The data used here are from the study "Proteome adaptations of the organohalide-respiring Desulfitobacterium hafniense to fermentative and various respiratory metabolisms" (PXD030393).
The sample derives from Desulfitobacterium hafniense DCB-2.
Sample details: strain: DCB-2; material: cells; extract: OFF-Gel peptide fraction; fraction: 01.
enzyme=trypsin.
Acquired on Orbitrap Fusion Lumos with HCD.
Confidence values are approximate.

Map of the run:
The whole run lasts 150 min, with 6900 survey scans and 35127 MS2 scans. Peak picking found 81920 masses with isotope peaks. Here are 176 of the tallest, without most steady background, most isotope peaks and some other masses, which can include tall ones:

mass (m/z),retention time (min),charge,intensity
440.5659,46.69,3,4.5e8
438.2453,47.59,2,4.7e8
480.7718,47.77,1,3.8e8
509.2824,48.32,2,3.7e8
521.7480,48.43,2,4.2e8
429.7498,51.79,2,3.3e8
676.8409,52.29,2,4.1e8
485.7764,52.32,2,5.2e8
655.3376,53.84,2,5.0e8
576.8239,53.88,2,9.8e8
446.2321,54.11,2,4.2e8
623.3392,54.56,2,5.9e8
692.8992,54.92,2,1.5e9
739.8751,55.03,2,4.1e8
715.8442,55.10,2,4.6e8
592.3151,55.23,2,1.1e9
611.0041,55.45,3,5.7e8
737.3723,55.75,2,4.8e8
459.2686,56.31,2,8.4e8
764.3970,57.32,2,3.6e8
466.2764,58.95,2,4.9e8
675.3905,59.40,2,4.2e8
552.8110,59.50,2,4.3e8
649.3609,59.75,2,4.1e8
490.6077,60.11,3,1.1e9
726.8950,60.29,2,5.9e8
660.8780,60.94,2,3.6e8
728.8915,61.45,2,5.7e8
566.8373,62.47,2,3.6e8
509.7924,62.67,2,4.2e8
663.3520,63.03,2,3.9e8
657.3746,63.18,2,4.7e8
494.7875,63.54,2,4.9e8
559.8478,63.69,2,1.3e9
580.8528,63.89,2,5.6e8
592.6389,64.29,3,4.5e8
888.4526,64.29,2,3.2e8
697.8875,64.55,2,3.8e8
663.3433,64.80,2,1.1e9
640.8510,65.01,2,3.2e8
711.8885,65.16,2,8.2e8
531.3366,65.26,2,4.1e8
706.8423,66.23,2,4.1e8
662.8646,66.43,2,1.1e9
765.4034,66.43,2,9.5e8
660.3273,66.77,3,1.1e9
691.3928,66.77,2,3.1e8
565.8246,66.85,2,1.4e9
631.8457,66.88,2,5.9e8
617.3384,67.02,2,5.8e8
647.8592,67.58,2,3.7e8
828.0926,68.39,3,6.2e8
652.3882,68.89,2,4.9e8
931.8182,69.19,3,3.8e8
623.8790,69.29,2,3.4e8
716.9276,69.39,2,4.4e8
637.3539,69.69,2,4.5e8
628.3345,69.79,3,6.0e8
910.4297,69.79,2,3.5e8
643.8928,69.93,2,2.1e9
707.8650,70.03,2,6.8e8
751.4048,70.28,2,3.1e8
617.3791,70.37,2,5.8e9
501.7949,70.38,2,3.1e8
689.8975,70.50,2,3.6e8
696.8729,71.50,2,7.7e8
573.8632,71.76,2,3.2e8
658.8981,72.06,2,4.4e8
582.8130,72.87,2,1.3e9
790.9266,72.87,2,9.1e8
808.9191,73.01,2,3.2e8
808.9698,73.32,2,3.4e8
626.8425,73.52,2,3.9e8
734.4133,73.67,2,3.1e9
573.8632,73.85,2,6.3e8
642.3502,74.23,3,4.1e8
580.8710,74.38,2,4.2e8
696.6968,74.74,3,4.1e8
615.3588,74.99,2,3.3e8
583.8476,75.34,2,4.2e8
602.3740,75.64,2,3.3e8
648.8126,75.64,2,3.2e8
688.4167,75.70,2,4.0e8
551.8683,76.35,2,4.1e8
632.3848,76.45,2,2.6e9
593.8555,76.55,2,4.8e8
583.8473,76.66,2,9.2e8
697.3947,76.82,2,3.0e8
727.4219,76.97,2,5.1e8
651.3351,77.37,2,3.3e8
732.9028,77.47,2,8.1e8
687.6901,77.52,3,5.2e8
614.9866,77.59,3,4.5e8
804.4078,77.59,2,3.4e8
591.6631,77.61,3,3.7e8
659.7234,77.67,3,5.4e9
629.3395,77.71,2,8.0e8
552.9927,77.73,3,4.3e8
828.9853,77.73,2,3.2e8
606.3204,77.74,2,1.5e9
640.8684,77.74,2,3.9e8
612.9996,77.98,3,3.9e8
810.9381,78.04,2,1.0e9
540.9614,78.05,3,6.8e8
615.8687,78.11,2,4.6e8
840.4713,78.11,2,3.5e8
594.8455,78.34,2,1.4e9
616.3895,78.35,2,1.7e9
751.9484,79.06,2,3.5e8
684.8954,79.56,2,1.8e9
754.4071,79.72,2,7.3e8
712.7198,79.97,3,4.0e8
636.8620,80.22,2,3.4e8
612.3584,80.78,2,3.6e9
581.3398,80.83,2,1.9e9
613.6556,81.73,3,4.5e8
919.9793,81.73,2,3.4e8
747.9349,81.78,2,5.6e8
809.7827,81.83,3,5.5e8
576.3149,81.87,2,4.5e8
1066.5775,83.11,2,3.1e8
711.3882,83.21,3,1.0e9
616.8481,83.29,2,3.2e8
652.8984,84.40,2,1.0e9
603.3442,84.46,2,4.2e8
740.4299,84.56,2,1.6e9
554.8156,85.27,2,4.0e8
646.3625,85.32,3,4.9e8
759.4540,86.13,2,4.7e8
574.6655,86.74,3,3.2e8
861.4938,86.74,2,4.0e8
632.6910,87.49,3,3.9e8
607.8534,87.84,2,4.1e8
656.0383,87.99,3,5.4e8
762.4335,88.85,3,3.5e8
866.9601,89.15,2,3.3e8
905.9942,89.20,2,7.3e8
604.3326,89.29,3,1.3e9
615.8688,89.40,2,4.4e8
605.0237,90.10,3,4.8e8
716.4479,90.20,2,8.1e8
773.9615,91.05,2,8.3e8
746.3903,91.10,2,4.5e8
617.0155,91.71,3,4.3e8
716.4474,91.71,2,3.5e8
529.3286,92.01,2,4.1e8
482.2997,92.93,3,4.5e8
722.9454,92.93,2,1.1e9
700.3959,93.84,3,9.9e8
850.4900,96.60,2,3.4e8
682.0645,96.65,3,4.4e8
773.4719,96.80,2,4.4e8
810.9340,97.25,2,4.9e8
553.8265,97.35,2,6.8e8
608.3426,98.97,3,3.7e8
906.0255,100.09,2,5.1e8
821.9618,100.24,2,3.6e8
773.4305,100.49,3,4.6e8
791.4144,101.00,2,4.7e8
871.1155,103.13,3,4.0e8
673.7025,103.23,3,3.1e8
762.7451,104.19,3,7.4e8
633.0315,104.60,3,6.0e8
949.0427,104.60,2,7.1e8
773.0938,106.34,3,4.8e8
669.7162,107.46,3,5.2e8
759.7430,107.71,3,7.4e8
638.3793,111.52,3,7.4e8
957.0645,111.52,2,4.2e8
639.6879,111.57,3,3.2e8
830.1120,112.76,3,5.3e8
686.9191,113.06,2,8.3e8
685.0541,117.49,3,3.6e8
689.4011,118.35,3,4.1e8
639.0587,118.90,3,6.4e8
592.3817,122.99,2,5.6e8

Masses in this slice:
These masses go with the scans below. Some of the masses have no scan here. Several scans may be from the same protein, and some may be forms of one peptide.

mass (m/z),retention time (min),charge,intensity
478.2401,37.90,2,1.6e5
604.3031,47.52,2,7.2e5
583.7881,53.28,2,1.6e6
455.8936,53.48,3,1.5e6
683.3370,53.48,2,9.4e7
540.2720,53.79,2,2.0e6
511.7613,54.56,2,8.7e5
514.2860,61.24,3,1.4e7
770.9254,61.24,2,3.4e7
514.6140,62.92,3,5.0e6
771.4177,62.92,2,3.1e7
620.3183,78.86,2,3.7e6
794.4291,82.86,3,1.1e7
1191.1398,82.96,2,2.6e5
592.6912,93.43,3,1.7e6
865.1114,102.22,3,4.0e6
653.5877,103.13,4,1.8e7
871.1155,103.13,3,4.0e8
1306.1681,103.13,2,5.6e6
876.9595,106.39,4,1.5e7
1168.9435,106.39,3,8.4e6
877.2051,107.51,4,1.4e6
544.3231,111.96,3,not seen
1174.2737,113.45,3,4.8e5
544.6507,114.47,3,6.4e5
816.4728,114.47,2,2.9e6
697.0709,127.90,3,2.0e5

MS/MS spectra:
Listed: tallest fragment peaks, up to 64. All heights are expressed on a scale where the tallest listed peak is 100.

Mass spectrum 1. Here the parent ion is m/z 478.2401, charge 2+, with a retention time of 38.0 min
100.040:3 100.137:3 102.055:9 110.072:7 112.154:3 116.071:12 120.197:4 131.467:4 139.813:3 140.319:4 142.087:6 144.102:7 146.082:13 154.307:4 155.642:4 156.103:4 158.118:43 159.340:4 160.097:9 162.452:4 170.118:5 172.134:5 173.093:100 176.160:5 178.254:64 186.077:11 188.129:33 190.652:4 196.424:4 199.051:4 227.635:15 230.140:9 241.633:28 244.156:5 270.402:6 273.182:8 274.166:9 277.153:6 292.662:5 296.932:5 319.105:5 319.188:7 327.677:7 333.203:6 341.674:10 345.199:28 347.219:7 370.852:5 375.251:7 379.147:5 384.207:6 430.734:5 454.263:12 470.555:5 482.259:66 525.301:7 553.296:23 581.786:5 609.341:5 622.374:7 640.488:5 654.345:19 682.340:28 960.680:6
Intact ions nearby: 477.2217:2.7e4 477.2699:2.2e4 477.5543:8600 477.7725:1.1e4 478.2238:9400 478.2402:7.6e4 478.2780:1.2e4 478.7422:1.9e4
Peak assignments: Imm-E = 102.055 | Imm-H = 110.072 | y2+ = 173.093 | b4++ = 341.674 | b1+ = 345.199 | a2+ = 454.263 | b2+ = 482.259 | a3+ = 525.301 | b3+ = 553.296 | a4+ = 654.345 | b4+ = 682.340
Call: (+229.16)-DHAETPG
ID confidence: highly likely, 90%

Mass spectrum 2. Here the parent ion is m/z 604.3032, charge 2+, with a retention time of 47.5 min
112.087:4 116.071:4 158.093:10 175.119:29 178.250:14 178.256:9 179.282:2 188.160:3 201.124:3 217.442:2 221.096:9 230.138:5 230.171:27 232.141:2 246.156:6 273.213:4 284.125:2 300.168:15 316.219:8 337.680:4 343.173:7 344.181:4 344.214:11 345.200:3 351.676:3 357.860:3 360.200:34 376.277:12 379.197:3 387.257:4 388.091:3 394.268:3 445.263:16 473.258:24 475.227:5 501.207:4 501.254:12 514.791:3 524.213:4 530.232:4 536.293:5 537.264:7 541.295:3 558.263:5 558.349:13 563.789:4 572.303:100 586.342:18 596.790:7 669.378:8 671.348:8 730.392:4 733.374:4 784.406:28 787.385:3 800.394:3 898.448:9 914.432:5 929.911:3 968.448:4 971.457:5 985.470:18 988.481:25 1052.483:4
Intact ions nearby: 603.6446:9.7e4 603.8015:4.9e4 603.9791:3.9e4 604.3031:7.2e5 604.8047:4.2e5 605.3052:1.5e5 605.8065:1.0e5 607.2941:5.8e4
Peak assignments: Imm-R-NH3 = 112.087 | y1-NH3+ = 158.093 | y1+ = 175.119 | intact tag = 230.171 | y2+ = 246.156 | a1+ = 316.219 | y3-NH3+ = 343.173 | b1+ = 344.214 | y3+ = 360.200 | a2+ = 445.263 | b2+ = 473.258 | y4+ = 475.227 | y5-CH4SO+ = 558.263 | a3+ = 558.349 | p-CH4SO++ = 572.303 | b3+ = 586.342 | b4-CH4SO+ = 669.378 | y6-CH4SO+ = 671.348 | b4+ = 733.374 | b5-CH4SO+ = 784.406 | y7-CH4SO+ = 800.394 | b6-CH4SO+ = 898.448
Call: (+229.16)-NELM(+15.99)DNAR
ID confidence: almost certain, 99%

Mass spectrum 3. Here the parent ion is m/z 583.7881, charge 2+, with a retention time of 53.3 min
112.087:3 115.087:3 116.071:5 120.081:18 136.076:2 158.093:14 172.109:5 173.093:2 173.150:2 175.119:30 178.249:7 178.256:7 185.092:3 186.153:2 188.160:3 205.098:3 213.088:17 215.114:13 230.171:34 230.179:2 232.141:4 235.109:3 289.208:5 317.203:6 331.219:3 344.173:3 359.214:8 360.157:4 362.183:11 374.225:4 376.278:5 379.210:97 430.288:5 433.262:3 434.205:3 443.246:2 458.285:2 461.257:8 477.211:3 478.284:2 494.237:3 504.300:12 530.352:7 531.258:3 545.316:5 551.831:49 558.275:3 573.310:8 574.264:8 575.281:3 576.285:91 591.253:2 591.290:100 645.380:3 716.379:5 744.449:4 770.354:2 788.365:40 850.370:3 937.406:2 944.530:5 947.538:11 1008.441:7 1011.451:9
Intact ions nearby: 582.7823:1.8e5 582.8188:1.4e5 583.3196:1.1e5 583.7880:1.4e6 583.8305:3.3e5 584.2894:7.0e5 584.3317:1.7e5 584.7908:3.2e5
Peak assignments: Imm-R-NH3 = 112.087 | Imm-F = 120.081 | y1-NH3+ = 158.093 | y1+ = 175.119 | int(DP-CO) = 185.092 | int(FG) = 205.098 | int(DP) = 213.088 | y2-NH3+ = 215.114 | intact tag = 230.171 | y2+ = 232.141 | a1+ = 289.208 | b1+ = 317.203 | int(PDF) = 360.157 | y3-NH3+ = 362.183 | b2+ = 374.225 | y3+ = 379.210 | a3+ = 433.262 | b3-H2O+ = 443.246 | b3+ = 461.257 | y4-NH3+ = 477.211 | y4+ = 494.237 | b4-H2O+ = 558.275 | y5-NH3+ = 574.264 | b4+ = 576.285 | y5+ = 591.290 | b6-H2O+ = 770.354 | b6+ = 788.365 | y8+ = 850.370
Call: (+229.16)-SGSDPDFGR
ID confidence: almost certain, 99%

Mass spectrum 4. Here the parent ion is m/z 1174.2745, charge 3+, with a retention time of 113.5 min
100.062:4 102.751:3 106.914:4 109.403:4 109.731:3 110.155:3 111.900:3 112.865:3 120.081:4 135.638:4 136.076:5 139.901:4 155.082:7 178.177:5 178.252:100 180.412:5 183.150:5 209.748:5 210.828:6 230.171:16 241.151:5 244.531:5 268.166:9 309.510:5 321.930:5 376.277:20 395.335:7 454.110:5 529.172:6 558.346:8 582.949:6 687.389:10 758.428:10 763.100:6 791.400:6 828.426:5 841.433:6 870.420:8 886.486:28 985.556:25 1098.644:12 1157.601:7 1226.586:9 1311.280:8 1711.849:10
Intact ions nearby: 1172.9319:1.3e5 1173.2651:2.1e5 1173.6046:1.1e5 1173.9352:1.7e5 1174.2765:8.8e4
Peak assignments: Imm-F = 120.081 | intact tag = 230.171 | int(IPG) = 268.166 | b3+ = 558.346 | b4+ = 687.389 | b5+ = 758.428 | y9+ = 870.420 | b6+ = 886.486 | b7+ = 985.556 | b8+ = 1098.644 | y13+ = 1226.586 | y18+ = 1711.849
Call: (+229.16)-INTEAQVLNTDGNPIPGLFAGGEITGGVH(+15.99)GGNR
ID confidence: less likely, 35%
Next best: something else (more likely than not, 65%)

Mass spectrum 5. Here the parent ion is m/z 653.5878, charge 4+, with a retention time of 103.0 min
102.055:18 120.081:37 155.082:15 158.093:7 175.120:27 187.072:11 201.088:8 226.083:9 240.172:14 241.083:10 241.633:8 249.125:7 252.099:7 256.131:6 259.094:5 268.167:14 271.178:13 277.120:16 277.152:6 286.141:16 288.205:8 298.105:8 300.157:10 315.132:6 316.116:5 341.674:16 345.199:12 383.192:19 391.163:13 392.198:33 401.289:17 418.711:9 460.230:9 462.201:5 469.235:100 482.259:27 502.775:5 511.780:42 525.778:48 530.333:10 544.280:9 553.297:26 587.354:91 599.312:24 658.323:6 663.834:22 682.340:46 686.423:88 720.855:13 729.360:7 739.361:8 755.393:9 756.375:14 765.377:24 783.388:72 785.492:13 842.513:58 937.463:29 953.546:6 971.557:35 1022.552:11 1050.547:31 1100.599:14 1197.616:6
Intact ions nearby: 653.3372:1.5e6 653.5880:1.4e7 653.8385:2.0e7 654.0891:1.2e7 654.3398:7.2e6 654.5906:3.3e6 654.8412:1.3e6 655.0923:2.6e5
Against scan 1, this peptide measures about 1655.86 Da heavier. The peaks in common include that scan's b1+, b2+, b3+, b4+ and b4++.
Peak assignments: Imm-E = 102.055 | Imm-F = 120.081 | int(PG) = 155.082 | y1-NH3+ = 158.093 | y1+ = 175.120 | int(EG) = 187.072 | int(AE) = 201.088 | int(EE-H2O) = 241.083 | b2++ = 241.633 | int(FE-CO) = 249.125 | int(TPG) = 256.131 | int(EE) = 259.094 | int(PGI) = 268.167 | y2-NH3+ = 271.178 | int(FE) = 277.120 | b3++ = 277.152 | int(EGV) = 286.141 | y2+ = 288.205 | int(EEG-H2O) = 298.105 | int(GEI) = 300.157 | int(ENA) = 315.132 | int(EEG) = 316.116 | b4++ = 341.674 | b1+ = 345.199 | b5-H2O++ = 383.192 | int(FEN) = 391.163 | b5++ = 392.198 | y3+ = 401.289 | b7-H2O++ = 460.230 | int(FENA) = 462.201 | b7++ = 469.235 | b2+ = 482.259 | b8++ = 525.778 | y4+ = 530.333 | int(PGIFE) = 544.280 | b3+ = 553.297 | y5+ = 587.354 | b9++ = 599.312 | int(PGIFEN) = 658.323 | b10++ = 663.834 | b4+ = 682.340 | y6+ = 686.423 | b11++ = 720.855 | a5+ = 755.393 | b12++ = 756.375 | b5-H2O+ = 765.377 | b5+ = 783.388 | y7+ = 785.492 | y8+ = 842.513 | b7+ = 937.463 | y9-H2O+ = 953.546 | y9+ = 971.557 | a8+ = 1022.552 | b8+ = 1050.547 | y10+ = 1100.599 | b9+ = 1197.616
Call: (+229.16)-DHAETPGIFENAEEGVVGEIIR
ID confidence: almost certain, 99%

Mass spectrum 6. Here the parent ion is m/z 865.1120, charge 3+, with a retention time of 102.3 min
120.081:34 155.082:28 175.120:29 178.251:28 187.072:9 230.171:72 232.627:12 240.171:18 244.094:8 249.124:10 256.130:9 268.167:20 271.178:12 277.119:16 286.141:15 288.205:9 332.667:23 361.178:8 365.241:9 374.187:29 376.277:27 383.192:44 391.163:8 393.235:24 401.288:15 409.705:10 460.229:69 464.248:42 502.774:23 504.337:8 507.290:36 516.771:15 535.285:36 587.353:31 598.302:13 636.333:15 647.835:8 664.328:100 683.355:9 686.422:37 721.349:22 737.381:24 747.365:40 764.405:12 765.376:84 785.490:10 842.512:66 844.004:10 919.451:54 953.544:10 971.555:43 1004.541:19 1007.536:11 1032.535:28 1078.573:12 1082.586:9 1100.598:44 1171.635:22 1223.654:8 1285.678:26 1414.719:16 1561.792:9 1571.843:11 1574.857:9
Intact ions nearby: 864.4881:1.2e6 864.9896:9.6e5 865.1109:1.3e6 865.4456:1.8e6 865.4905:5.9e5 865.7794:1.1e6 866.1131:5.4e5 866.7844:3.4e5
Relative to scan 5, the neutral mass is about 18.01 Da lighter. Shared peaks include that scan's y2+, y3+, y5+, y6+, y7+, y8+, y9+ and y10+. Shifted by that mass, divided by the ion's charge: scan 5's b2+ to 464.248, b2++ to 232.627, b3+ to 535.285, b4+ to 664.328, b4++ to 332.667.
Peak assignments: Imm-F = 120.081 | int(PG) = 155.082 | y1+ = 175.120 | int(EG) = 187.072 | intact tag = 230.171 | b2++ = 232.627 | int(EN) = 244.094 | int(FE-CO) = 249.124 | int(TPG) = 256.130 | int(PGI) = 268.167 | y2-NH3+ = 271.178 | int(FE) = 277.119 | int(EGV) = 286.141 | y2+ = 288.205 | b4++ = 332.667 | b5-H2O++ = 374.187 | b5++ = 383.192 | int(FEN) = 391.163 | y3+ = 401.288 | b7++ = 460.229 | b2+ = 464.248 | a3+ = 507.290 | b8++ = 516.771 | b3+ = 535.285 | y5+ = 587.353 | a4+ = 636.333 | b4+ = 664.328 | y6+ = 686.422 | a5+ = 737.381 | b12++ = 747.365 | b5+ = 765.376 | y7+ = 785.490 | y8+ = 842.512 | b7+ = 919.451 | y9-H2O+ = 953.544 | y9+ = 971.555 | a8+ = 1004.541 | b8+ = 1032.535 | y10-H2O+ = 1082.586 | y10+ = 1100.598 | y11+ = 1171.635 | y12+ = 1285.678 | y13+ = 1414.719 | y14+ = 1561.792
Call: (+229.16)-D(-18.01)HAETPGIFENAEEGVVGEIIR
ID confidence: highly likely, 90%

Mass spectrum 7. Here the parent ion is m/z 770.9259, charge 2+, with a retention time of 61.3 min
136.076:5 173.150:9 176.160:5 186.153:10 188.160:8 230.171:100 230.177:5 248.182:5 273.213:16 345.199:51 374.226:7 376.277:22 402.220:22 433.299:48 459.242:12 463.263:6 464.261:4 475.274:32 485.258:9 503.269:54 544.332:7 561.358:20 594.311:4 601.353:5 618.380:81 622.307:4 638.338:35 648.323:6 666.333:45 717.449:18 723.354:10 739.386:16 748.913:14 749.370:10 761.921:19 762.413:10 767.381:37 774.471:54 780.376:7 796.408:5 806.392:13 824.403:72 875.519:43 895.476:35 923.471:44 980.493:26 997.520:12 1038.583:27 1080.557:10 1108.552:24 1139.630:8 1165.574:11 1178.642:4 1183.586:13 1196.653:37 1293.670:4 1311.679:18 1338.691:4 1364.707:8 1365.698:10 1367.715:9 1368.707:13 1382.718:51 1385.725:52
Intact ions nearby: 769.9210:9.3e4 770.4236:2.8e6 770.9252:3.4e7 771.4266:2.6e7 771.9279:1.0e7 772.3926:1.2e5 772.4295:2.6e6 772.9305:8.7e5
Peak assignments: Imm-Y = 136.076 | intact tag = 230.171 | b1+ = 345.199 | a2+ = 374.226 | y1+ = 376.277 | b2+ = 402.220 | y2+ = 433.299 | a3+ = 475.274 | b3-H2O+ = 485.258 | b3+ = 503.269 | y3-NH3+ = 544.332 | y3+ = 561.358 | y4-NH3+ = 601.353 | y4+ = 618.380 | a4+ = 638.338 | b4-H2O+ = 648.323 | b4+ = 666.333 | y5+ = 717.449 | a5+ = 739.386 | b5-H2O+ = 749.370 | p-H2O++ = 761.921 | p-NH3++ = 762.413 | b5+ = 767.381 | y6+ = 774.471 | a6+ = 796.408 | b6-H2O+ = 806.392 | b6+ = 824.403 | y7+ = 875.519 | a7+ = 895.476 | b7+ = 923.471 | b8+ = 980.493 | y8+ = 1038.583 | a9+ = 1080.557 | b9+ = 1108.552 | y9+ = 1139.630 | b10+ = 1165.574 | y10-H2O+ = 1178.642 | y10+ = 1196.653
Call: (+229.16)-DGTYTGVGQGK(+229.16)
ID confidence: almost certain, 99%

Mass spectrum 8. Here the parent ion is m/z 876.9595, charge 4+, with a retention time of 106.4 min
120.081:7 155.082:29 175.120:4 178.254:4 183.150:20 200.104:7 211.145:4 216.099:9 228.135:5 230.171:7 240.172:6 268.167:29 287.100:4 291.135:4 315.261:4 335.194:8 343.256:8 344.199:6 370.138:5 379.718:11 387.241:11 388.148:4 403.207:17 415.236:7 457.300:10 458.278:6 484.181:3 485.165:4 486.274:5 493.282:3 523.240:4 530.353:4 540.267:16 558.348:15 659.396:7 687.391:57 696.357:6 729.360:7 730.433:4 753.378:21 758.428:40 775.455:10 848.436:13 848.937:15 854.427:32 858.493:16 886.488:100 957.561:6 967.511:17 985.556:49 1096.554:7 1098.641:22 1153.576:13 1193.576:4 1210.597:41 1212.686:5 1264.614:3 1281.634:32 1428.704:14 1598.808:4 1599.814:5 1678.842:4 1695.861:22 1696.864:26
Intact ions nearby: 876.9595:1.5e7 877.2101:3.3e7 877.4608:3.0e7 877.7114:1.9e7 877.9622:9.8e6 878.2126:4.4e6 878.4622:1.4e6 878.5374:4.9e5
Peak assignments: Imm-F = 120.081 | int(PG) = 155.082 | y1+ = 175.120 | int(PI-CO) = 183.150 | int(AQ) = 200.104 | int(PI) = 211.145 | int(NT) = 216.099 | int(QV) = 228.135 | intact tag = 230.171 | int(IPG) = 268.167 | int(DGN) = 287.100 | a1+ = 315.261 | b1+ = 343.256 | int(NTDG) = 388.148 | y4+ = 403.207 | int(PGLF) = 415.236 | b2+ = 457.300 | int(PGLFA) = 486.274 | y5-NH3+ = 523.240 | a3+ = 530.353 | y5+ = 540.267 | b3+ = 558.348 | a4+ = 659.396 | b4+ = 687.391 | y7+ = 696.357 | a5+ = 730.433 | y8+ = 753.378 | b5+ = 758.428 | y18++ = 848.436 | y18++ 13C = 848.937 | y9+ = 854.427 | a6+ = 858.493 | b6+ = 886.488 | a7+ = 957.561 | y10+ = 967.511 | b7+ = 985.556 | y11+ = 1096.554 | b8+ = 1098.641 | y12+ = 1153.576 | y13-NH3+ = 1193.576 | y13+ = 1210.597 | b9+ = 1212.686 | y14-NH3+ = 1264.614 | y14+ = 1281.634 | y15+ = 1428.704 | y17+ = 1598.808 | b13+ = 1599.814 | y18+ = 1695.861 | b14+ = 1696.864
Call: (+229.16)-INTEAQVLNTDGNPIPGLFAGGEITGGVHGGNR
ID confidence: almost certain, 99%

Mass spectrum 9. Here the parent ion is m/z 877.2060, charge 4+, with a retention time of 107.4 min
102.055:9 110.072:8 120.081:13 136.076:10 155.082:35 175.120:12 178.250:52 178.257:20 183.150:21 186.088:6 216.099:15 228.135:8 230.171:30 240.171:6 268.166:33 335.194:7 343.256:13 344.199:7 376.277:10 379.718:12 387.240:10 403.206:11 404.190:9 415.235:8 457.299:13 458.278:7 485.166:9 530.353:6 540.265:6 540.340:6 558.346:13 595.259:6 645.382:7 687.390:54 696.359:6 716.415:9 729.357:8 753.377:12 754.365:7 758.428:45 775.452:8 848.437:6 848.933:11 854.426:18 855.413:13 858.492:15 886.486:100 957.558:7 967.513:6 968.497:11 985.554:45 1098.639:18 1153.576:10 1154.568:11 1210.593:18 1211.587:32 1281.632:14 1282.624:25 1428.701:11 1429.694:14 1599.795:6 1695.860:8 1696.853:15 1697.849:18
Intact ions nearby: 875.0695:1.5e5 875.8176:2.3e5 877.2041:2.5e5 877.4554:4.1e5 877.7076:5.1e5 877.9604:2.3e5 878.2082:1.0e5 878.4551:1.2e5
Peak assignments: Imm-E = 102.055 | Imm-H = 110.072 | Imm-F = 120.081 | int(PG) = 155.082 | y1+ = 175.120 | int(AGG) = 186.088 | int(NT) = 216.099 | int(QV) = 228.135 | intact tag = 230.171 | int(IPG) = 268.166 | b1+ = 343.256 | y4+ = 403.206 | int(PGLF) = 415.235 | b2+ = 457.299 | a3+ = 530.353 | y5+ = 540.265 | b3-H2O+ = 540.340 | b3+ = 558.346 | b4+ = 687.390 | y7+ = 696.359 | y8+ = 753.377 | b5+ = 758.428 | y18++ = 848.437 | y18++ 13C = 848.933 | y9+ = 854.426 | a6+ = 858.492 | b6+ = 886.486 | a7+ = 957.558 | y10+ = 967.513 | b7+ = 985.554 | b8+ = 1098.639 | y12+ = 1153.576 | y13+ = 1210.593 | y14+ = 1281.632 | y15+ = 1428.701 | y15+ 13C = 1429.694 | y18+ = 1695.860 | y18+ 13C = 1696.853 | b14+ = 1697.849
Call: (+229.16)-INTEAQVLNTDGN(+0.98)PIPGLFAGGEITGGVHGGNR
ID confidence: about even, 40%
Next best: (+229.16)-INTEAQVLN(+0.98)TDGNPIPGLFAGGEITGGVHGGNR (less likely, 25%); something else (less likely, 35%)

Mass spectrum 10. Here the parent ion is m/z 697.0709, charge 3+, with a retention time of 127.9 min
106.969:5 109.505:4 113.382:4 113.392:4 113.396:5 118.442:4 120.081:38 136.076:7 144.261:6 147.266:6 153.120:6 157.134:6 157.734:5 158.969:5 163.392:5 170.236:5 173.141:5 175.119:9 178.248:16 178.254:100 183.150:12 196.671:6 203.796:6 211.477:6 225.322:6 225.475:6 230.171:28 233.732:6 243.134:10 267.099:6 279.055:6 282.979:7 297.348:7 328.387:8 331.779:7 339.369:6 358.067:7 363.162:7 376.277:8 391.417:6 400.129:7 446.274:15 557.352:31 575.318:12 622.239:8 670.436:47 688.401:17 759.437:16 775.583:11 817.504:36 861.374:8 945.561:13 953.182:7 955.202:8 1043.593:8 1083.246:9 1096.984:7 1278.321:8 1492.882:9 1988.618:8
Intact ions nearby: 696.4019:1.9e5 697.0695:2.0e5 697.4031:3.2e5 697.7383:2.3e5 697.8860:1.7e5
Peak assignments: Imm-F = 120.081 | y1+ = 175.119 | intact tag = 230.171 | y4+ = 446.274 | b3+ = 557.352 | y5+ = 575.318 | b4+ = 670.436 | y6+ = 688.401 | y7+ = 759.437 | b5+ = 817.504 | b7+ = 945.561 | y10+ = 1043.593
Call: (+229.16)-VLDLFAGTGNLALEALSR
ID confidence: almost certain, 99%

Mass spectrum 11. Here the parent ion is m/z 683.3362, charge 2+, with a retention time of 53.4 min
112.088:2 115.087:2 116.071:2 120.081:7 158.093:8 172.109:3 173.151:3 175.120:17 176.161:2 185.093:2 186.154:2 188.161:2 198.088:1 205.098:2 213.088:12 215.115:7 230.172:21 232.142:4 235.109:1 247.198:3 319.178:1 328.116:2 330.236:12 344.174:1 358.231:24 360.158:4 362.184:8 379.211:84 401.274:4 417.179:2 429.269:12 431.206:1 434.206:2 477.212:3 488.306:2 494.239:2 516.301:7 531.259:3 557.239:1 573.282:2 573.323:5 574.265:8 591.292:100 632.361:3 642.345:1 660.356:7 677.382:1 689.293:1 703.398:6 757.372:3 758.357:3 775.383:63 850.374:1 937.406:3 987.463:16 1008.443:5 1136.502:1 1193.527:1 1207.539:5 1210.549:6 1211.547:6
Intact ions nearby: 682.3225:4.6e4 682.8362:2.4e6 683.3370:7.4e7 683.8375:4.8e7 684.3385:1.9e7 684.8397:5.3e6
Against scan 3, this peptide measures about 199.10 Da heavier. Recurring here: scan 3's y1+, y2+, y3+, y4+, y5+ and y8+. Moved by the same mass: that scan's b1+ to 516.301 (b3+ here), b2+ to 573.323 (b4+ here), b3+ to 660.356 (b5+ here), b4+ to 775.383 (b6+ here), b6+ to 987.463 (b8+ here).
Peak assignments: Imm-R-NH3 = 112.088 | Imm-F = 120.081 | y1-NH3+ = 158.093 | y1+ = 175.120 | int(DP-CO) = 185.093 | int(FG) = 205.098 | int(DP) = 213.088 | y2-NH3+ = 215.115 | intact tag = 230.172 | y2+ = 232.142 | int(DPD) = 328.116 | a1+ = 330.236 | b1+ = 358.231 | int(PDF) = 360.158 | y3-NH3+ = 362.184 | y3+ = 379.211 | a2+ = 401.274 | y8-NH3++ = 417.179 | b2+ = 429.269 | y4-NH3+ = 477.212 | a3+ = 488.306 | y4+ = 494.239 | b3+ = 516.301 | y5-H2O+ = 573.282 | b4+ = 573.323 | y5-NH3+ = 574.265 | y5+ = 591.292 | a5+ = 632.361 | b5-H2O+ = 642.345 | b5+ = 660.356 | y6-NH3+ = 689.293 | b6-H2O+ = 757.372 | b6-NH3+ = 758.357 | b6+ = 775.383 | y8+ = 850.374 | y9+ = 937.406 | b8+ = 987.463 | y10+ = 1008.443
Call: (+229.16)-QASGSDPDFGR
ID confidence: almost certain, 99%

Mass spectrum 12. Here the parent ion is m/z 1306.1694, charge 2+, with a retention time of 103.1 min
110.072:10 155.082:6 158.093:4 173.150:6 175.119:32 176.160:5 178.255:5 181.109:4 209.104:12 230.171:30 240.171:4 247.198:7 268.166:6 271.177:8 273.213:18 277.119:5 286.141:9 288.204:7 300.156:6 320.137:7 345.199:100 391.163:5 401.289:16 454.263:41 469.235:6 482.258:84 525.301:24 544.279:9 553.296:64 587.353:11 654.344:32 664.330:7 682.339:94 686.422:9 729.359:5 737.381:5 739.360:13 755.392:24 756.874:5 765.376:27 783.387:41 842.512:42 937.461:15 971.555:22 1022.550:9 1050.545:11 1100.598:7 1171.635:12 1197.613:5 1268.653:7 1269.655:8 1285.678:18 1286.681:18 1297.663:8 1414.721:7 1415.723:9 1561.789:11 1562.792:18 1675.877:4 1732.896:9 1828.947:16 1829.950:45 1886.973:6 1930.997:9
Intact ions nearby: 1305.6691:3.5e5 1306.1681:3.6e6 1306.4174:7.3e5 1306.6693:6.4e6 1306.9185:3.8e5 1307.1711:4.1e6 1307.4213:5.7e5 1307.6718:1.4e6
The same neutral mass as scan 5, in a different charge state and at about the same time. Recurring here: scan 5's y1+, y2+, y3+, y5+, y6+, y8+, y9+ and y10+.
Peak assignments: Imm-H = 110.072 | int(PG) = 155.082 | y1-NH3+ = 158.093 | y1+ = 175.119 | int(HA-CO) = 181.109 | int(HA) = 209.104 | intact tag = 230.171 | int(PGI) = 268.166 | y2-NH3+ = 271.177 | int(FE) = 277.119 | int(EGV) = 286.141 | y2+ = 288.204 | int(GEI) = 300.156 | b1+ = 345.199 | int(FEN) = 391.163 | y3+ = 401.289 | a2+ = 454.263 | b2+ = 482.258 | a3+ = 525.301 | int(PGIFE) = 544.279 | b3+ = 553.296 | y5+ = 587.353 | a4+ = 654.344 | b4-H2O+ = 664.330 | b4+ = 682.339 | y6+ = 686.422 | a5+ = 755.392 | b5-H2O+ = 765.376 | b5+ = 783.387 | y8+ = 842.512 | b7+ = 937.461 | y9+ = 971.555 | a8+ = 1022.550 | b8+ = 1050.545 | y10+ = 1100.598 | y11+ = 1171.635 | b9+ = 1197.613 | y12-NH3+ = 1268.653 | y12-NH3+ 13C = 1269.655 | y12+ = 1285.678 | y12+ 13C = 1286.681 | p-NH3++ = 1297.663 | y13+ = 1414.721 | y13+ 13C = 1415.723 | y14+ = 1561.789 | y14+ 13C = 1562.792 | y17+ = 1828.947
Call: (+229.16)-DHAETPGIFENAEEGVVGEIIR
ID confidence: almost certain, 99%

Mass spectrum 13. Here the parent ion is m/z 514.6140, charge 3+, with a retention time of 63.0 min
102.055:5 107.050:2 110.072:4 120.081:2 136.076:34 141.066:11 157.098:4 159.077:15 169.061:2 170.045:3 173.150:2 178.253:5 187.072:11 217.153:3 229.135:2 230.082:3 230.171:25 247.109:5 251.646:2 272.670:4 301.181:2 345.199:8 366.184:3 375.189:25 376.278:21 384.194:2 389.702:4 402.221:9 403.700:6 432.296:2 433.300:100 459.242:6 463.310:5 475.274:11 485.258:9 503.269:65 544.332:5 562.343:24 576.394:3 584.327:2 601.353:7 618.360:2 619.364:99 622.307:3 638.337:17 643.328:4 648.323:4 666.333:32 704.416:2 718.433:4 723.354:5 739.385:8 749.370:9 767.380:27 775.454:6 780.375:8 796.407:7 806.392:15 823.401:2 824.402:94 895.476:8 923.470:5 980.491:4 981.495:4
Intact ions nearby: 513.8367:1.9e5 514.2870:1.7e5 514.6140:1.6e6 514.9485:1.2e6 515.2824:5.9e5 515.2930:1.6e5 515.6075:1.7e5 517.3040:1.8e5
Compared with scan 7, the neutral mass is about 0.98 Da heavier. The peaks in common include that scan's b3+, b4+, b5+, b6+, b7+, b8+, y1+ and y2+. Moved by the same mass: that scan's y3+ to 562.343, y4+ to 619.364, y5+ to 718.433, y6+ to 775.454.
Peak assignments: Imm-Y = 136.076 | int(GT-H2O) = 141.066 | int(GV) = 157.098 | int(GT) = 159.077 | int(GQ(+0.98)) = 187.072 | y2++ = 217.153 | intact tag = 230.171 | b1+ = 345.199 | y1+ = 376.278 | b2+ = 402.221 | y2+ = 433.300 | a3+ = 475.274 | b3-H2O+ = 485.258 | b3+ = 503.269 | y3-H2O+ = 544.332 | y3+ = 562.343 | y4-H2O+ = 601.353 | y4+ = 619.364 | a4+ = 638.337 | b4-H2O+ = 648.323 | b4+ = 666.333 | y5+ = 718.433 | a5+ = 739.385 | b5-H2O+ = 749.370 | b5+ = 767.380 | y6+ = 775.454 | a6+ = 796.407 | b6-H2O+ = 806.392 | b6+ = 824.402 | a7+ = 895.476 | b7+ = 923.470 | b8+ = 980.491 | b8+ 13C = 981.495
Call: (+229.16)-DGTYTGVGQ(+0.98)GK(+229.16)
ID confidence: almost certain, 99%

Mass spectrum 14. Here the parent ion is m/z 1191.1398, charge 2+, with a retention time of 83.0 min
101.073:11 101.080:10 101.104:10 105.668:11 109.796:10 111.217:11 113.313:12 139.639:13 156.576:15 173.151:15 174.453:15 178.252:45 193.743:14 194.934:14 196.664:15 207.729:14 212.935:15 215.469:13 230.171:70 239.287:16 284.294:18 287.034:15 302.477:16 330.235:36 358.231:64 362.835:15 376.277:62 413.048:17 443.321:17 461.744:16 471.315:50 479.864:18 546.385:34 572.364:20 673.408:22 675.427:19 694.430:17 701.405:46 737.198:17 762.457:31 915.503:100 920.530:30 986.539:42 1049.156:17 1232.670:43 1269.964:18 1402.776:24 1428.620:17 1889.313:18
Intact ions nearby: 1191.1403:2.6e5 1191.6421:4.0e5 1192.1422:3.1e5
Peak assignments: Imm-Q = 101.073 | intact tag = 230.171 | a1+ = 330.235 | b1+ = 358.231 | y1+ = 376.277 | a2+ = 443.321 | b2+ = 471.315 | y3+ = 546.385 | b3+ = 572.364 | a4+ = 673.408 | y4+ = 675.427 | b4+ = 701.405 | y5+ = 762.457 | b6+ = 915.503 | b7+ = 986.539 | y11-CH4SO+ = 1232.670 | y13-CH4SO+ = 1402.776
Call: (+229.16)-QITEVDAVGGATM(+15.99)TSEGIK(+229.16)
ID confidence: almost certain, 99%

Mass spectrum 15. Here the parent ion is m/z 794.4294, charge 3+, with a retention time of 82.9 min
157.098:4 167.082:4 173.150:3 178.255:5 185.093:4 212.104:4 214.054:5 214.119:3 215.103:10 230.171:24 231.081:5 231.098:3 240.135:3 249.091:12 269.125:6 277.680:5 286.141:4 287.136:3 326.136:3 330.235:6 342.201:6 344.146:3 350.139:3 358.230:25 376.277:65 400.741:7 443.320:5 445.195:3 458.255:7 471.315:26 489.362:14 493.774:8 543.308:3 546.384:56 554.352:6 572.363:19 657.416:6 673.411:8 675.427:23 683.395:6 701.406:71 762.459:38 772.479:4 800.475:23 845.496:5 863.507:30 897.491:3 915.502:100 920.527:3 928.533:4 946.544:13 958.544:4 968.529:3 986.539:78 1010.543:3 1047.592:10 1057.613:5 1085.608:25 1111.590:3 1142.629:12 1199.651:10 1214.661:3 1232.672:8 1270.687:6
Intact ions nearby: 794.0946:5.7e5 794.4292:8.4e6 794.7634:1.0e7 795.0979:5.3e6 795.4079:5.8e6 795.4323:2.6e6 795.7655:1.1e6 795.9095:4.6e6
The same neutral mass as scan 14, in a different charge state and at about the same time. Recurring here: scan 14's b3+, b4+, b6+, b7+, y1+, y3+, y4+ and y5+.
Peak assignments: int(VG) = 157.098 | int(VGG) = 214.119 | int(VD) = 215.103 | intact tag = 230.171 | int(TM(+15.99)-H2O) = 231.081 | int(TE) = 231.098 | int(TM(+15.99)) = 249.091 | int(VDA) = 286.141 | int(GGAT) = 287.136 | int(EVD-H2O) = 326.136 | a1+ = 330.235 | int(EVD) = 344.146 | int(TM(+15.99)T) = 350.139 | b1+ = 358.230 | y1+ = 376.277 | a2+ = 443.320 | int(TEVD) = 445.195 | b2+ = 471.315 | y2+ = 489.362 | y3+ = 546.384 | b3-H2O+ = 554.352 | b3+ = 572.363 | y4-H2O+ = 657.416 | a4+ = 673.411 | y4+ = 675.427 | b4-H2O+ = 683.395 | b4+ = 701.406 | y5+ = 762.459 | a5+ = 772.479 | b5+ = 800.475 | y6-H2O+ = 845.496 | y6+ = 863.507 | b6-H2O+ = 897.491 | b6+ = 915.502 | y7-CH4SO+ = 946.544 | a7+ = 958.544 | b7-H2O+ = 968.529 | b7+ = 986.539 | y7+ = 1010.543 | y8-CH4SO+ = 1047.592 | a8+ = 1057.613 | b8+ = 1085.608 | y8+ = 1111.590 | b9+ = 1142.629 | b10+ = 1199.651 | y11-CH4SO+ = 1232.672 | b11+ = 1270.687
Call: (+229.16)-QITEVDAVGGATM(+15.99)TSEGIK(+229.16)
ID confidence: almost certain, 99%

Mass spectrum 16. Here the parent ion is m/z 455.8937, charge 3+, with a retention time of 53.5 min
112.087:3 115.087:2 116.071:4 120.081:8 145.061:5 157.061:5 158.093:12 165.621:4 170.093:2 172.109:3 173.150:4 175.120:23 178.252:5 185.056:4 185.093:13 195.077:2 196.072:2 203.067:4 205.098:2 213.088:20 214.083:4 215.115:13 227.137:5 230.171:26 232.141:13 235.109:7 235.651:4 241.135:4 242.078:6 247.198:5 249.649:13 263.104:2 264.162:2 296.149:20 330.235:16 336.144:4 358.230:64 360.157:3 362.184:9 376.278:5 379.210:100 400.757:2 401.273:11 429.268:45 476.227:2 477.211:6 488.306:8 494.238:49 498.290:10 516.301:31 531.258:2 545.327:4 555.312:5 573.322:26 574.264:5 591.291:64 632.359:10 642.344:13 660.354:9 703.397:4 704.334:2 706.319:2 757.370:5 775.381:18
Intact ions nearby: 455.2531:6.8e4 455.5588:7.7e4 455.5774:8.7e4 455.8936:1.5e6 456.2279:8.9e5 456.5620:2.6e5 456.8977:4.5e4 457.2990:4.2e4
Same neutral mass as scan 11, in a different charge state and at about the same time. Shared peaks include scan 11's b4+, b5+, b6+, y1+, y2+, y3+, y4+ and y5+.
Peak assignments: Imm-R-NH3 = 112.087 | Imm-F = 120.081 | int(SG) = 145.061 | y1-NH3+ = 158.093 | y1+ = 175.120 | int(SD-H2O) = 185.056 | int(DP-CO) = 185.093 | int(SD) = 203.067 | int(FG) = 205.098 | int(DP) = 213.088 | y2-NH3+ = 215.115 | intact tag = 230.171 | y2+ = 232.141 | int(DF-CO) = 235.109 | int(DF) = 263.104 | y5++ = 296.149 | a1+ = 330.235 | b1+ = 358.230 | int(PDF) = 360.157 | y3-NH3+ = 362.184 | y3+ = 379.210 | a2+ = 401.273 | b2+ = 429.268 | y4-H2O+ = 476.227 | y4-NH3+ = 477.211 | a3+ = 488.306 | y4+ = 494.238 | b3-H2O+ = 498.290 | b3+ = 516.301 | a4+ = 545.327 | b4-H2O+ = 555.312 | b4+ = 573.322 | y5-NH3+ = 574.264 | y5+ = 591.291 | a5+ = 632.359 | b5-H2O+ = 642.344 | b5+ = 660.354 | y6+ = 706.319 | b6-H2O+ = 757.370 | b6+ = 775.381
Call: (+229.16)-QASGSDPDFGR
ID confidence: almost certain, 99%

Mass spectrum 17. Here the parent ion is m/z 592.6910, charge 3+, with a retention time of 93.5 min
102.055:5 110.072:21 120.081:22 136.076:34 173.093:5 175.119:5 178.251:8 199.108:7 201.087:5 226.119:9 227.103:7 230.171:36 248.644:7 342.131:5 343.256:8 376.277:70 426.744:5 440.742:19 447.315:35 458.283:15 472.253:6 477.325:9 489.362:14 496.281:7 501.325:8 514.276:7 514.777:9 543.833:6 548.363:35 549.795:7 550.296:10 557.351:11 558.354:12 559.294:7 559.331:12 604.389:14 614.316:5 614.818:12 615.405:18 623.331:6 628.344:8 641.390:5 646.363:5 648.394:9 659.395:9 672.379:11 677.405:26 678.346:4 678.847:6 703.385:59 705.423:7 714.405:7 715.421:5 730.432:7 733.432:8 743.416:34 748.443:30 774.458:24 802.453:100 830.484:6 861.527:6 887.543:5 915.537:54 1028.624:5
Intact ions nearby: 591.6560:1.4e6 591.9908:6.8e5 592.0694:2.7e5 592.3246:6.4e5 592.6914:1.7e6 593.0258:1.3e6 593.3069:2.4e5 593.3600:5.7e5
Peak assignments: Imm-E = 102.055 | int(TA) = 173.093 | int(AE) = 201.087 | intact tag = 230.171 | b1+ = 343.256 | y1+ = 376.277 | y2+ = 447.315 | y3+ = 548.363 | b3+ = 559.331 | b4+ = 646.363 | y4-H2O+ = 659.395 | y4+ = 677.405 | b5+ = 703.385 | y5-H2O+ = 730.432 | y5+ = 748.443 | a6+ = 774.458 | b6+ = 802.453 | y6+ = 861.527 | a7+ = 887.543 | b7+ = 915.537 | b8+ = 1028.624
Call: (+229.16)-LTDSGVIIAETAK(+229.16)
ID confidence: almost certain, 98%

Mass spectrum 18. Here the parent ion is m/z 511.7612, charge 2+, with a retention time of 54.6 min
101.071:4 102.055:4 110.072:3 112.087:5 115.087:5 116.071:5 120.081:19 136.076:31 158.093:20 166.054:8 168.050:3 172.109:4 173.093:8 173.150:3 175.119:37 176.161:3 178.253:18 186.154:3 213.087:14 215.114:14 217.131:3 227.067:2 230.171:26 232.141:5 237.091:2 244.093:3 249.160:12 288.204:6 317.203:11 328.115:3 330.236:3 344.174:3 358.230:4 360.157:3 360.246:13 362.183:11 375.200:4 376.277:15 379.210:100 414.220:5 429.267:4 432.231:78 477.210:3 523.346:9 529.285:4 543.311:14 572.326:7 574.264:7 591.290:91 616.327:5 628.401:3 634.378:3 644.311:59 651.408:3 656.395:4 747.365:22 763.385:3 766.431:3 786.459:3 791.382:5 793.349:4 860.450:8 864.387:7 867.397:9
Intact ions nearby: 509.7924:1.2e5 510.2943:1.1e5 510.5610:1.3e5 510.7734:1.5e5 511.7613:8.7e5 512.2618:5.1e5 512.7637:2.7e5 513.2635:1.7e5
Relative to scan 3, this peptide measures about 144.05 Da lighter. The peaks in common include that scan's b1+, y1+, y2+, y3+ and y5+. Shifted by that mass: scan 3's b4+ to 432.231 (b2+ here), b6+ to 644.311 (b4+ here).
Peak assignments: Imm-R-NH3 = 112.087 | Imm-F = 120.081 | y1-NH3+ = 158.093 | y1+ = 175.119 | int(DP) = 213.087 | y2-NH3+ = 215.114 | intact tag = 230.171 | y2+ = 232.141 | b1+ = 317.203 | int(DPD) = 328.115 | int(PDF) = 360.157 | y3-NH3+ = 362.183 | y3+ = 379.210 | b2-H2O+ = 414.220 | b2+ = 432.231 | y4-NH3+ = 477.210 | b3+ = 529.285 | y5-NH3+ = 574.264 | y5+ = 591.290 | b4+ = 644.311 | a5+ = 763.385 | b5+ = 791.382
Call: (+229.16)-SDPDFGR
ID confidence: almost certain, 99%

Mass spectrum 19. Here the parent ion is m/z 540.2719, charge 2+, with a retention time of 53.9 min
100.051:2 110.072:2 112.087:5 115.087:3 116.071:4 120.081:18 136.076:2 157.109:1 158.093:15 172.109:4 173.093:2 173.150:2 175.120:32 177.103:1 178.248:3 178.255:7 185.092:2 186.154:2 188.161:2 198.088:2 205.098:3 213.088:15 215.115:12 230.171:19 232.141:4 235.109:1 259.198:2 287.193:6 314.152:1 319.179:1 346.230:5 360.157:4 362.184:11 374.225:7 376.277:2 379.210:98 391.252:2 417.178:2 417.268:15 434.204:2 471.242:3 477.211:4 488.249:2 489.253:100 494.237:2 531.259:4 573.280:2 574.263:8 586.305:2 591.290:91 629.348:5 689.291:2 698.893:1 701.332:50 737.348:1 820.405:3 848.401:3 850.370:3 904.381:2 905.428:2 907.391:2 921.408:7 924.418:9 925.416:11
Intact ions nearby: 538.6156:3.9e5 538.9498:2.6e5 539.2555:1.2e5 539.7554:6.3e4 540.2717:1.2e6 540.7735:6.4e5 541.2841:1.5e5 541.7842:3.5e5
Relative to scan 18, the neutral mass is about 57.02 Da heavier. Shared peaks include that scan's y1+, y2+, y3+ and y5+. Moved by the same mass: that scan's b1+ to 374.225 (b2+ here), b2+ to 489.253 (b3+ here), b3+ to 586.305 (b4+ here), b4+ to 701.332 (b5+ here), b5+ to 848.401 (b6+ here).
Peak assignments: Imm-R-NH3 = 112.087 | Imm-F = 120.081 | y1-H2O+ = 157.109 | y1-NH3+ = 158.093 | y1+ = 175.120 | int(FG-CO) = 177.103 | int(DP-CO) = 185.092 | int(FG) = 205.098 | int(DP) = 213.088 | y2-NH3+ = 215.115 | intact tag = 230.171 | y2+ = 232.141 | a1+ = 259.198 | b1+ = 287.193 | a2+ = 346.230 | int(PDF) = 360.157 | y3-NH3+ = 362.184 | b2+ = 374.225 | y3+ = 379.210 | int(PDFG) = 417.178 | b3-H2O+ = 471.242 | y4-NH3+ = 477.211 | b3+ = 489.253 | y4+ = 494.237 | y5-H2O+ = 573.280 | y5-NH3+ = 574.263 | b4+ = 586.305 | y5+ = 591.290 | y6-NH3+ = 689.291 | b5+ = 701.332 | a6+ = 820.405 | b6+ = 848.401 | b7+ = 905.428
Call: (+229.16)-GSDPDFGR
ID confidence: almost certain, 99%

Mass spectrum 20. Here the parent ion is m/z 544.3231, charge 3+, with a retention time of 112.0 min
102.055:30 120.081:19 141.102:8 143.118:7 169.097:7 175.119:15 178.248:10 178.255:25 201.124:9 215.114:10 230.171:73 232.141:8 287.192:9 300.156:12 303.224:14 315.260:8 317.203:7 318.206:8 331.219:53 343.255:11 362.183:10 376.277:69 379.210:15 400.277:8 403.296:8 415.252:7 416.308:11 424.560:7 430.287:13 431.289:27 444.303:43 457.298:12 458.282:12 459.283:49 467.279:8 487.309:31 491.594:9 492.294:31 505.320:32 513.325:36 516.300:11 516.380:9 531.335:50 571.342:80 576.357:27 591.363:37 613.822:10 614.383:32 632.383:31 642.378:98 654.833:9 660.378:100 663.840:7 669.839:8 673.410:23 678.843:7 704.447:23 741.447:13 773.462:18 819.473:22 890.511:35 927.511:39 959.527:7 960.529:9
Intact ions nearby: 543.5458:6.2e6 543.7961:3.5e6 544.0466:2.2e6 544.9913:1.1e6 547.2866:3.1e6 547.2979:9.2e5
Peak assignments: Imm-F = 120.081 | y1+ = 175.119 | y2-NH3+ = 215.114 | intact tag = 230.171 | y2+ = 232.141 | int(ADI) = 300.156 | a1+ = 315.260 | b1+ = 343.255 | y3-NH3+ = 362.183 | y3+ = 379.210 | b2+ = 400.277 | b3+ = 457.298 | y4+ = 492.294 | b4+ = 571.342 | y5+ = 591.363 | a5+ = 614.383 | b5+ = 642.378 | y6+ = 704.447 | b6+ = 741.447 | y7+ = 819.473 | y8+ = 890.511 | b8+ = 927.511
Call: (+229.16)-LGGNAVADIVIFGR
ID confidence: almost certain, 99%

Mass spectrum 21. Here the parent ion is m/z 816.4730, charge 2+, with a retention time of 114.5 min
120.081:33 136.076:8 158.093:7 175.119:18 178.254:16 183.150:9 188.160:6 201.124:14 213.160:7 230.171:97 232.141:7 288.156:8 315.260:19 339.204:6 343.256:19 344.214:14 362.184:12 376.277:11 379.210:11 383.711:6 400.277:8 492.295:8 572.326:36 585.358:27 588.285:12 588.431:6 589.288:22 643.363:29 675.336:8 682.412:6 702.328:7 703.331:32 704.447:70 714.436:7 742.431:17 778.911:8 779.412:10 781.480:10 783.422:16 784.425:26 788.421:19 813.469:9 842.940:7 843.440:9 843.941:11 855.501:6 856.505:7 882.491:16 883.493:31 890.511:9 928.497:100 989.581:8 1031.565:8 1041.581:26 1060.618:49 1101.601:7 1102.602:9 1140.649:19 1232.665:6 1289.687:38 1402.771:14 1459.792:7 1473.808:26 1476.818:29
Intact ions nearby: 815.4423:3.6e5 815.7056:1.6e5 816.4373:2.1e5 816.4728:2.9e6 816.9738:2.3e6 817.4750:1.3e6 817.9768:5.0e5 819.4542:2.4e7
Compared with scan 20, this peptide measures about 0.98 Da heavier. Recurring here: scan 20's b1+, b2+, y1+, y2+, y3+, y4+, y6+ and y8+. Shifted by that mass: scan 20's b4+ to 572.326, b5+ to 643.363, b6+ to 742.431, b8+ to 928.497.
Peak assignments: Imm-F = 120.081 | y1-NH3+ = 158.093 | y1+ = 175.119 | int(IV) = 213.160 | intact tag = 230.171 | y2+ = 232.141 | a1+ = 315.260 | b1+ = 343.256 | y3-NH3+ = 362.184 | y3+ = 379.210 | b2+ = 400.277 | y4+ = 492.295 | b4+ = 572.326 | b5+ = 643.363 | y6+ = 704.447 | a6+ = 714.436 | b6+ = 742.431 | b7+ = 813.469 | y8+ = 890.511 | b8+ = 928.497 | y9+ = 989.581 | b9+ = 1041.581 | y10+ = 1060.618 | b10+ = 1140.649 | y12+ = 1232.665 | y13+ = 1289.687
Call: (+229.16)-LGGN(+0.98)AVADIVIFGR
ID confidence: almost certain, 99%

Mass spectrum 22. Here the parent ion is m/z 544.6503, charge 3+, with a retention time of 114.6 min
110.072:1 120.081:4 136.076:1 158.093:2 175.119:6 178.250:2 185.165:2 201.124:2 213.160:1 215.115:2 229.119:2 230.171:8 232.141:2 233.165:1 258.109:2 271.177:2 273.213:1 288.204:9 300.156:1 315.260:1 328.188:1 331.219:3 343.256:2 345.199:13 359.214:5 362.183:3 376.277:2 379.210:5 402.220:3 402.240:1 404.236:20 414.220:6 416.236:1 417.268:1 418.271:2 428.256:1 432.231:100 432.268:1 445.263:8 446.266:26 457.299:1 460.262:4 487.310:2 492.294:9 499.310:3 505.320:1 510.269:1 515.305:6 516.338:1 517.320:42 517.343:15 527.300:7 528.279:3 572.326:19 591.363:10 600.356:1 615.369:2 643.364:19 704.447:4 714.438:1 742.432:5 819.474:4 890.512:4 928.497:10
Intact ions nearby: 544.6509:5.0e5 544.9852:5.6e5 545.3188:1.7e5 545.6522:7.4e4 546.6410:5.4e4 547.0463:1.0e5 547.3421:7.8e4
The same neutral mass as scan 21, at another charge and at about the same time. The peaks in common include that scan's b6+, b8+, y1+, y2+, y3+, y4+, y6+ and y8+.
Peak assignments: Imm-F = 120.081 | y1-NH3+ = 158.093 | y1+ = 175.119 | y2-NH3+ = 215.115 | intact tag = 230.171 | y2+ = 232.141 | int(ADI) = 300.156 | a1+ = 315.260 | int(DIV) = 328.188 | b1+ = 343.256 | y3-NH3+ = 362.183 | y3+ = 379.210 | b3+ = 457.299 | y4+ = 492.294 | b4+ = 572.326 | y5+ = 591.363 | a5+ = 615.369 | b5+ = 643.364 | y6+ = 704.447 | a6+ = 714.438 | b6+ = 742.432 | y7+ = 819.474 | y8+ = 890.512 | b8+ = 928.497
Call: (+229.16)-LGGN(+0.98)AVADIVIFGR
ID confidence: almost certain, 99%

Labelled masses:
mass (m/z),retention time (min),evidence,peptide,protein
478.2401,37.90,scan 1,(+229.16)-DHAETPG,Urocanate reductase (B8FUP4)
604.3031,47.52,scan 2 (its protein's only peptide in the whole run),(+229.16)-NELM(+15.99)DNAR,AAA ATPase (B8FPV0) (rests on one peptide)
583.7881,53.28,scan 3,(+229.16)-SGSDPDFGR,Urocanate reductase (B8FUP4)
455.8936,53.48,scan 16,(+229.16)-QASGSDPDFGR,Urocanate reductase (B8FUP4)
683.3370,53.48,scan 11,(+229.16)-QASGSDPDFGR,Urocanate reductase (B8FUP4)
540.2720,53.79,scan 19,(+229.16)-GSDPDFGR,Urocanate reductase (B8FUP4)
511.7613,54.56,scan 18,(+229.16)-SDPDFGR,Urocanate reductase (B8FUP4)
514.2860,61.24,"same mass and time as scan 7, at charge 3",(+229.16)-DGTYTGVGQGK(+229.16),Urocanate reductase (B8FUP4)
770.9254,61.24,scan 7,(+229.16)-DGTYTGVGQGK(+229.16),Urocanate reductase (B8FUP4)
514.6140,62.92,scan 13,(+229.16)-DGTYTGVGQ(+0.98)GK(+229.16),Urocanate reductase (B8FUP4)
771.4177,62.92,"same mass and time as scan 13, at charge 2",(+229.16)-DGTYTGVGQ(+0.98)GK(+229.16),Urocanate reductase (B8FUP4)
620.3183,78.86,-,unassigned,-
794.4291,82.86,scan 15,(+229.16)-QITEVDAVGGATM(+15.99)TSEGIK(+229.16),Urocanate reductase (B8FUP4)
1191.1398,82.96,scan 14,(+229.16)-QITEVDAVGGATM(+15.99)TSEGIK(+229.16),Urocanate reductase (B8FUP4)
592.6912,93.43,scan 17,(+229.16)-LTDSGVIIAETAK(+229.16),Methyltransferase (B8FRT6)
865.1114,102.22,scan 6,(+229.16)-D(-18.01)HAETPGIFENAEEGVVGEIIR,Urocanate reductase (B8FUP4)
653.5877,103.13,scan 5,(+229.16)-DHAETPGIFENAEEGVVGEIIR,Urocanate reductase (B8FUP4)
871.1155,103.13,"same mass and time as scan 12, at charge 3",(+229.16)-DHAETPGIFENAEEGVVGEIIR,Urocanate reductase (B8FUP4)
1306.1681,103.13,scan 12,(+229.16)-DHAETPGIFENAEEGVVGEIIR,Urocanate reductase (B8FUP4)
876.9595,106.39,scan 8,(+229.16)-INTEAQVLNTDGNPIPGLFAGGEITGGVHGGNR,Urocanate reductase (B8FUP4)
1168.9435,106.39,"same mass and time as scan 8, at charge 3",(+229.16)-INTEAQVLNTDGNPIPGLFAGGEITGGVHGGNR,Urocanate reductase (B8FUP4)
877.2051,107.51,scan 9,(+229.16)-INTEAQVLNTDGN(+0.98)PIPGLFAGGEITGGVHGGNR (only a guess),"Urocanate reductase (B8FUP4), if the peptide is right"
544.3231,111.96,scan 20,(+229.16)-LGGNAVADIVIFGR,Urocanate reductase (B8FUP4)
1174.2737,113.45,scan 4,(+229.16)-INTEAQVLNTDGNPIPGLFAGGEITGGVH(+15.99)GGNR (only a guess),"Urocanate reductase (B8FUP4), if the peptide is right"
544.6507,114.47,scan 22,(+229.16)-LGGN(+0.98)AVADIVIFGR,Urocanate reductase (B8FUP4)
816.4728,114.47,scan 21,(+229.16)-LGGN(+0.98)AVADIVIFGR,Urocanate reductase (B8FUP4)
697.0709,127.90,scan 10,(+229.16)-VLDLFAGTGNLALEALSR,Methyltransferase (B8FRT6)

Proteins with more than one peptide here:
- Scans 1, 3, 5, 6, 7, 8, 11, 12, 13, 14, 15, 16, 18, 19, 20, 21 and 22: 10 peptides of Urocanate reductase (Dhaf_4309, B8FUP4). These scans cover residues 388-398, 428-474, 514-524, 546-567 and 569-587 of its 598 residues. Scans 4 and 9 may belong here too.
- Scans 10 and 17: 2 peptides of Methyltransferase (Dhaf_3830, B8FRT6). These scans cover residues 45-62 and 138-150 of its 180 residues.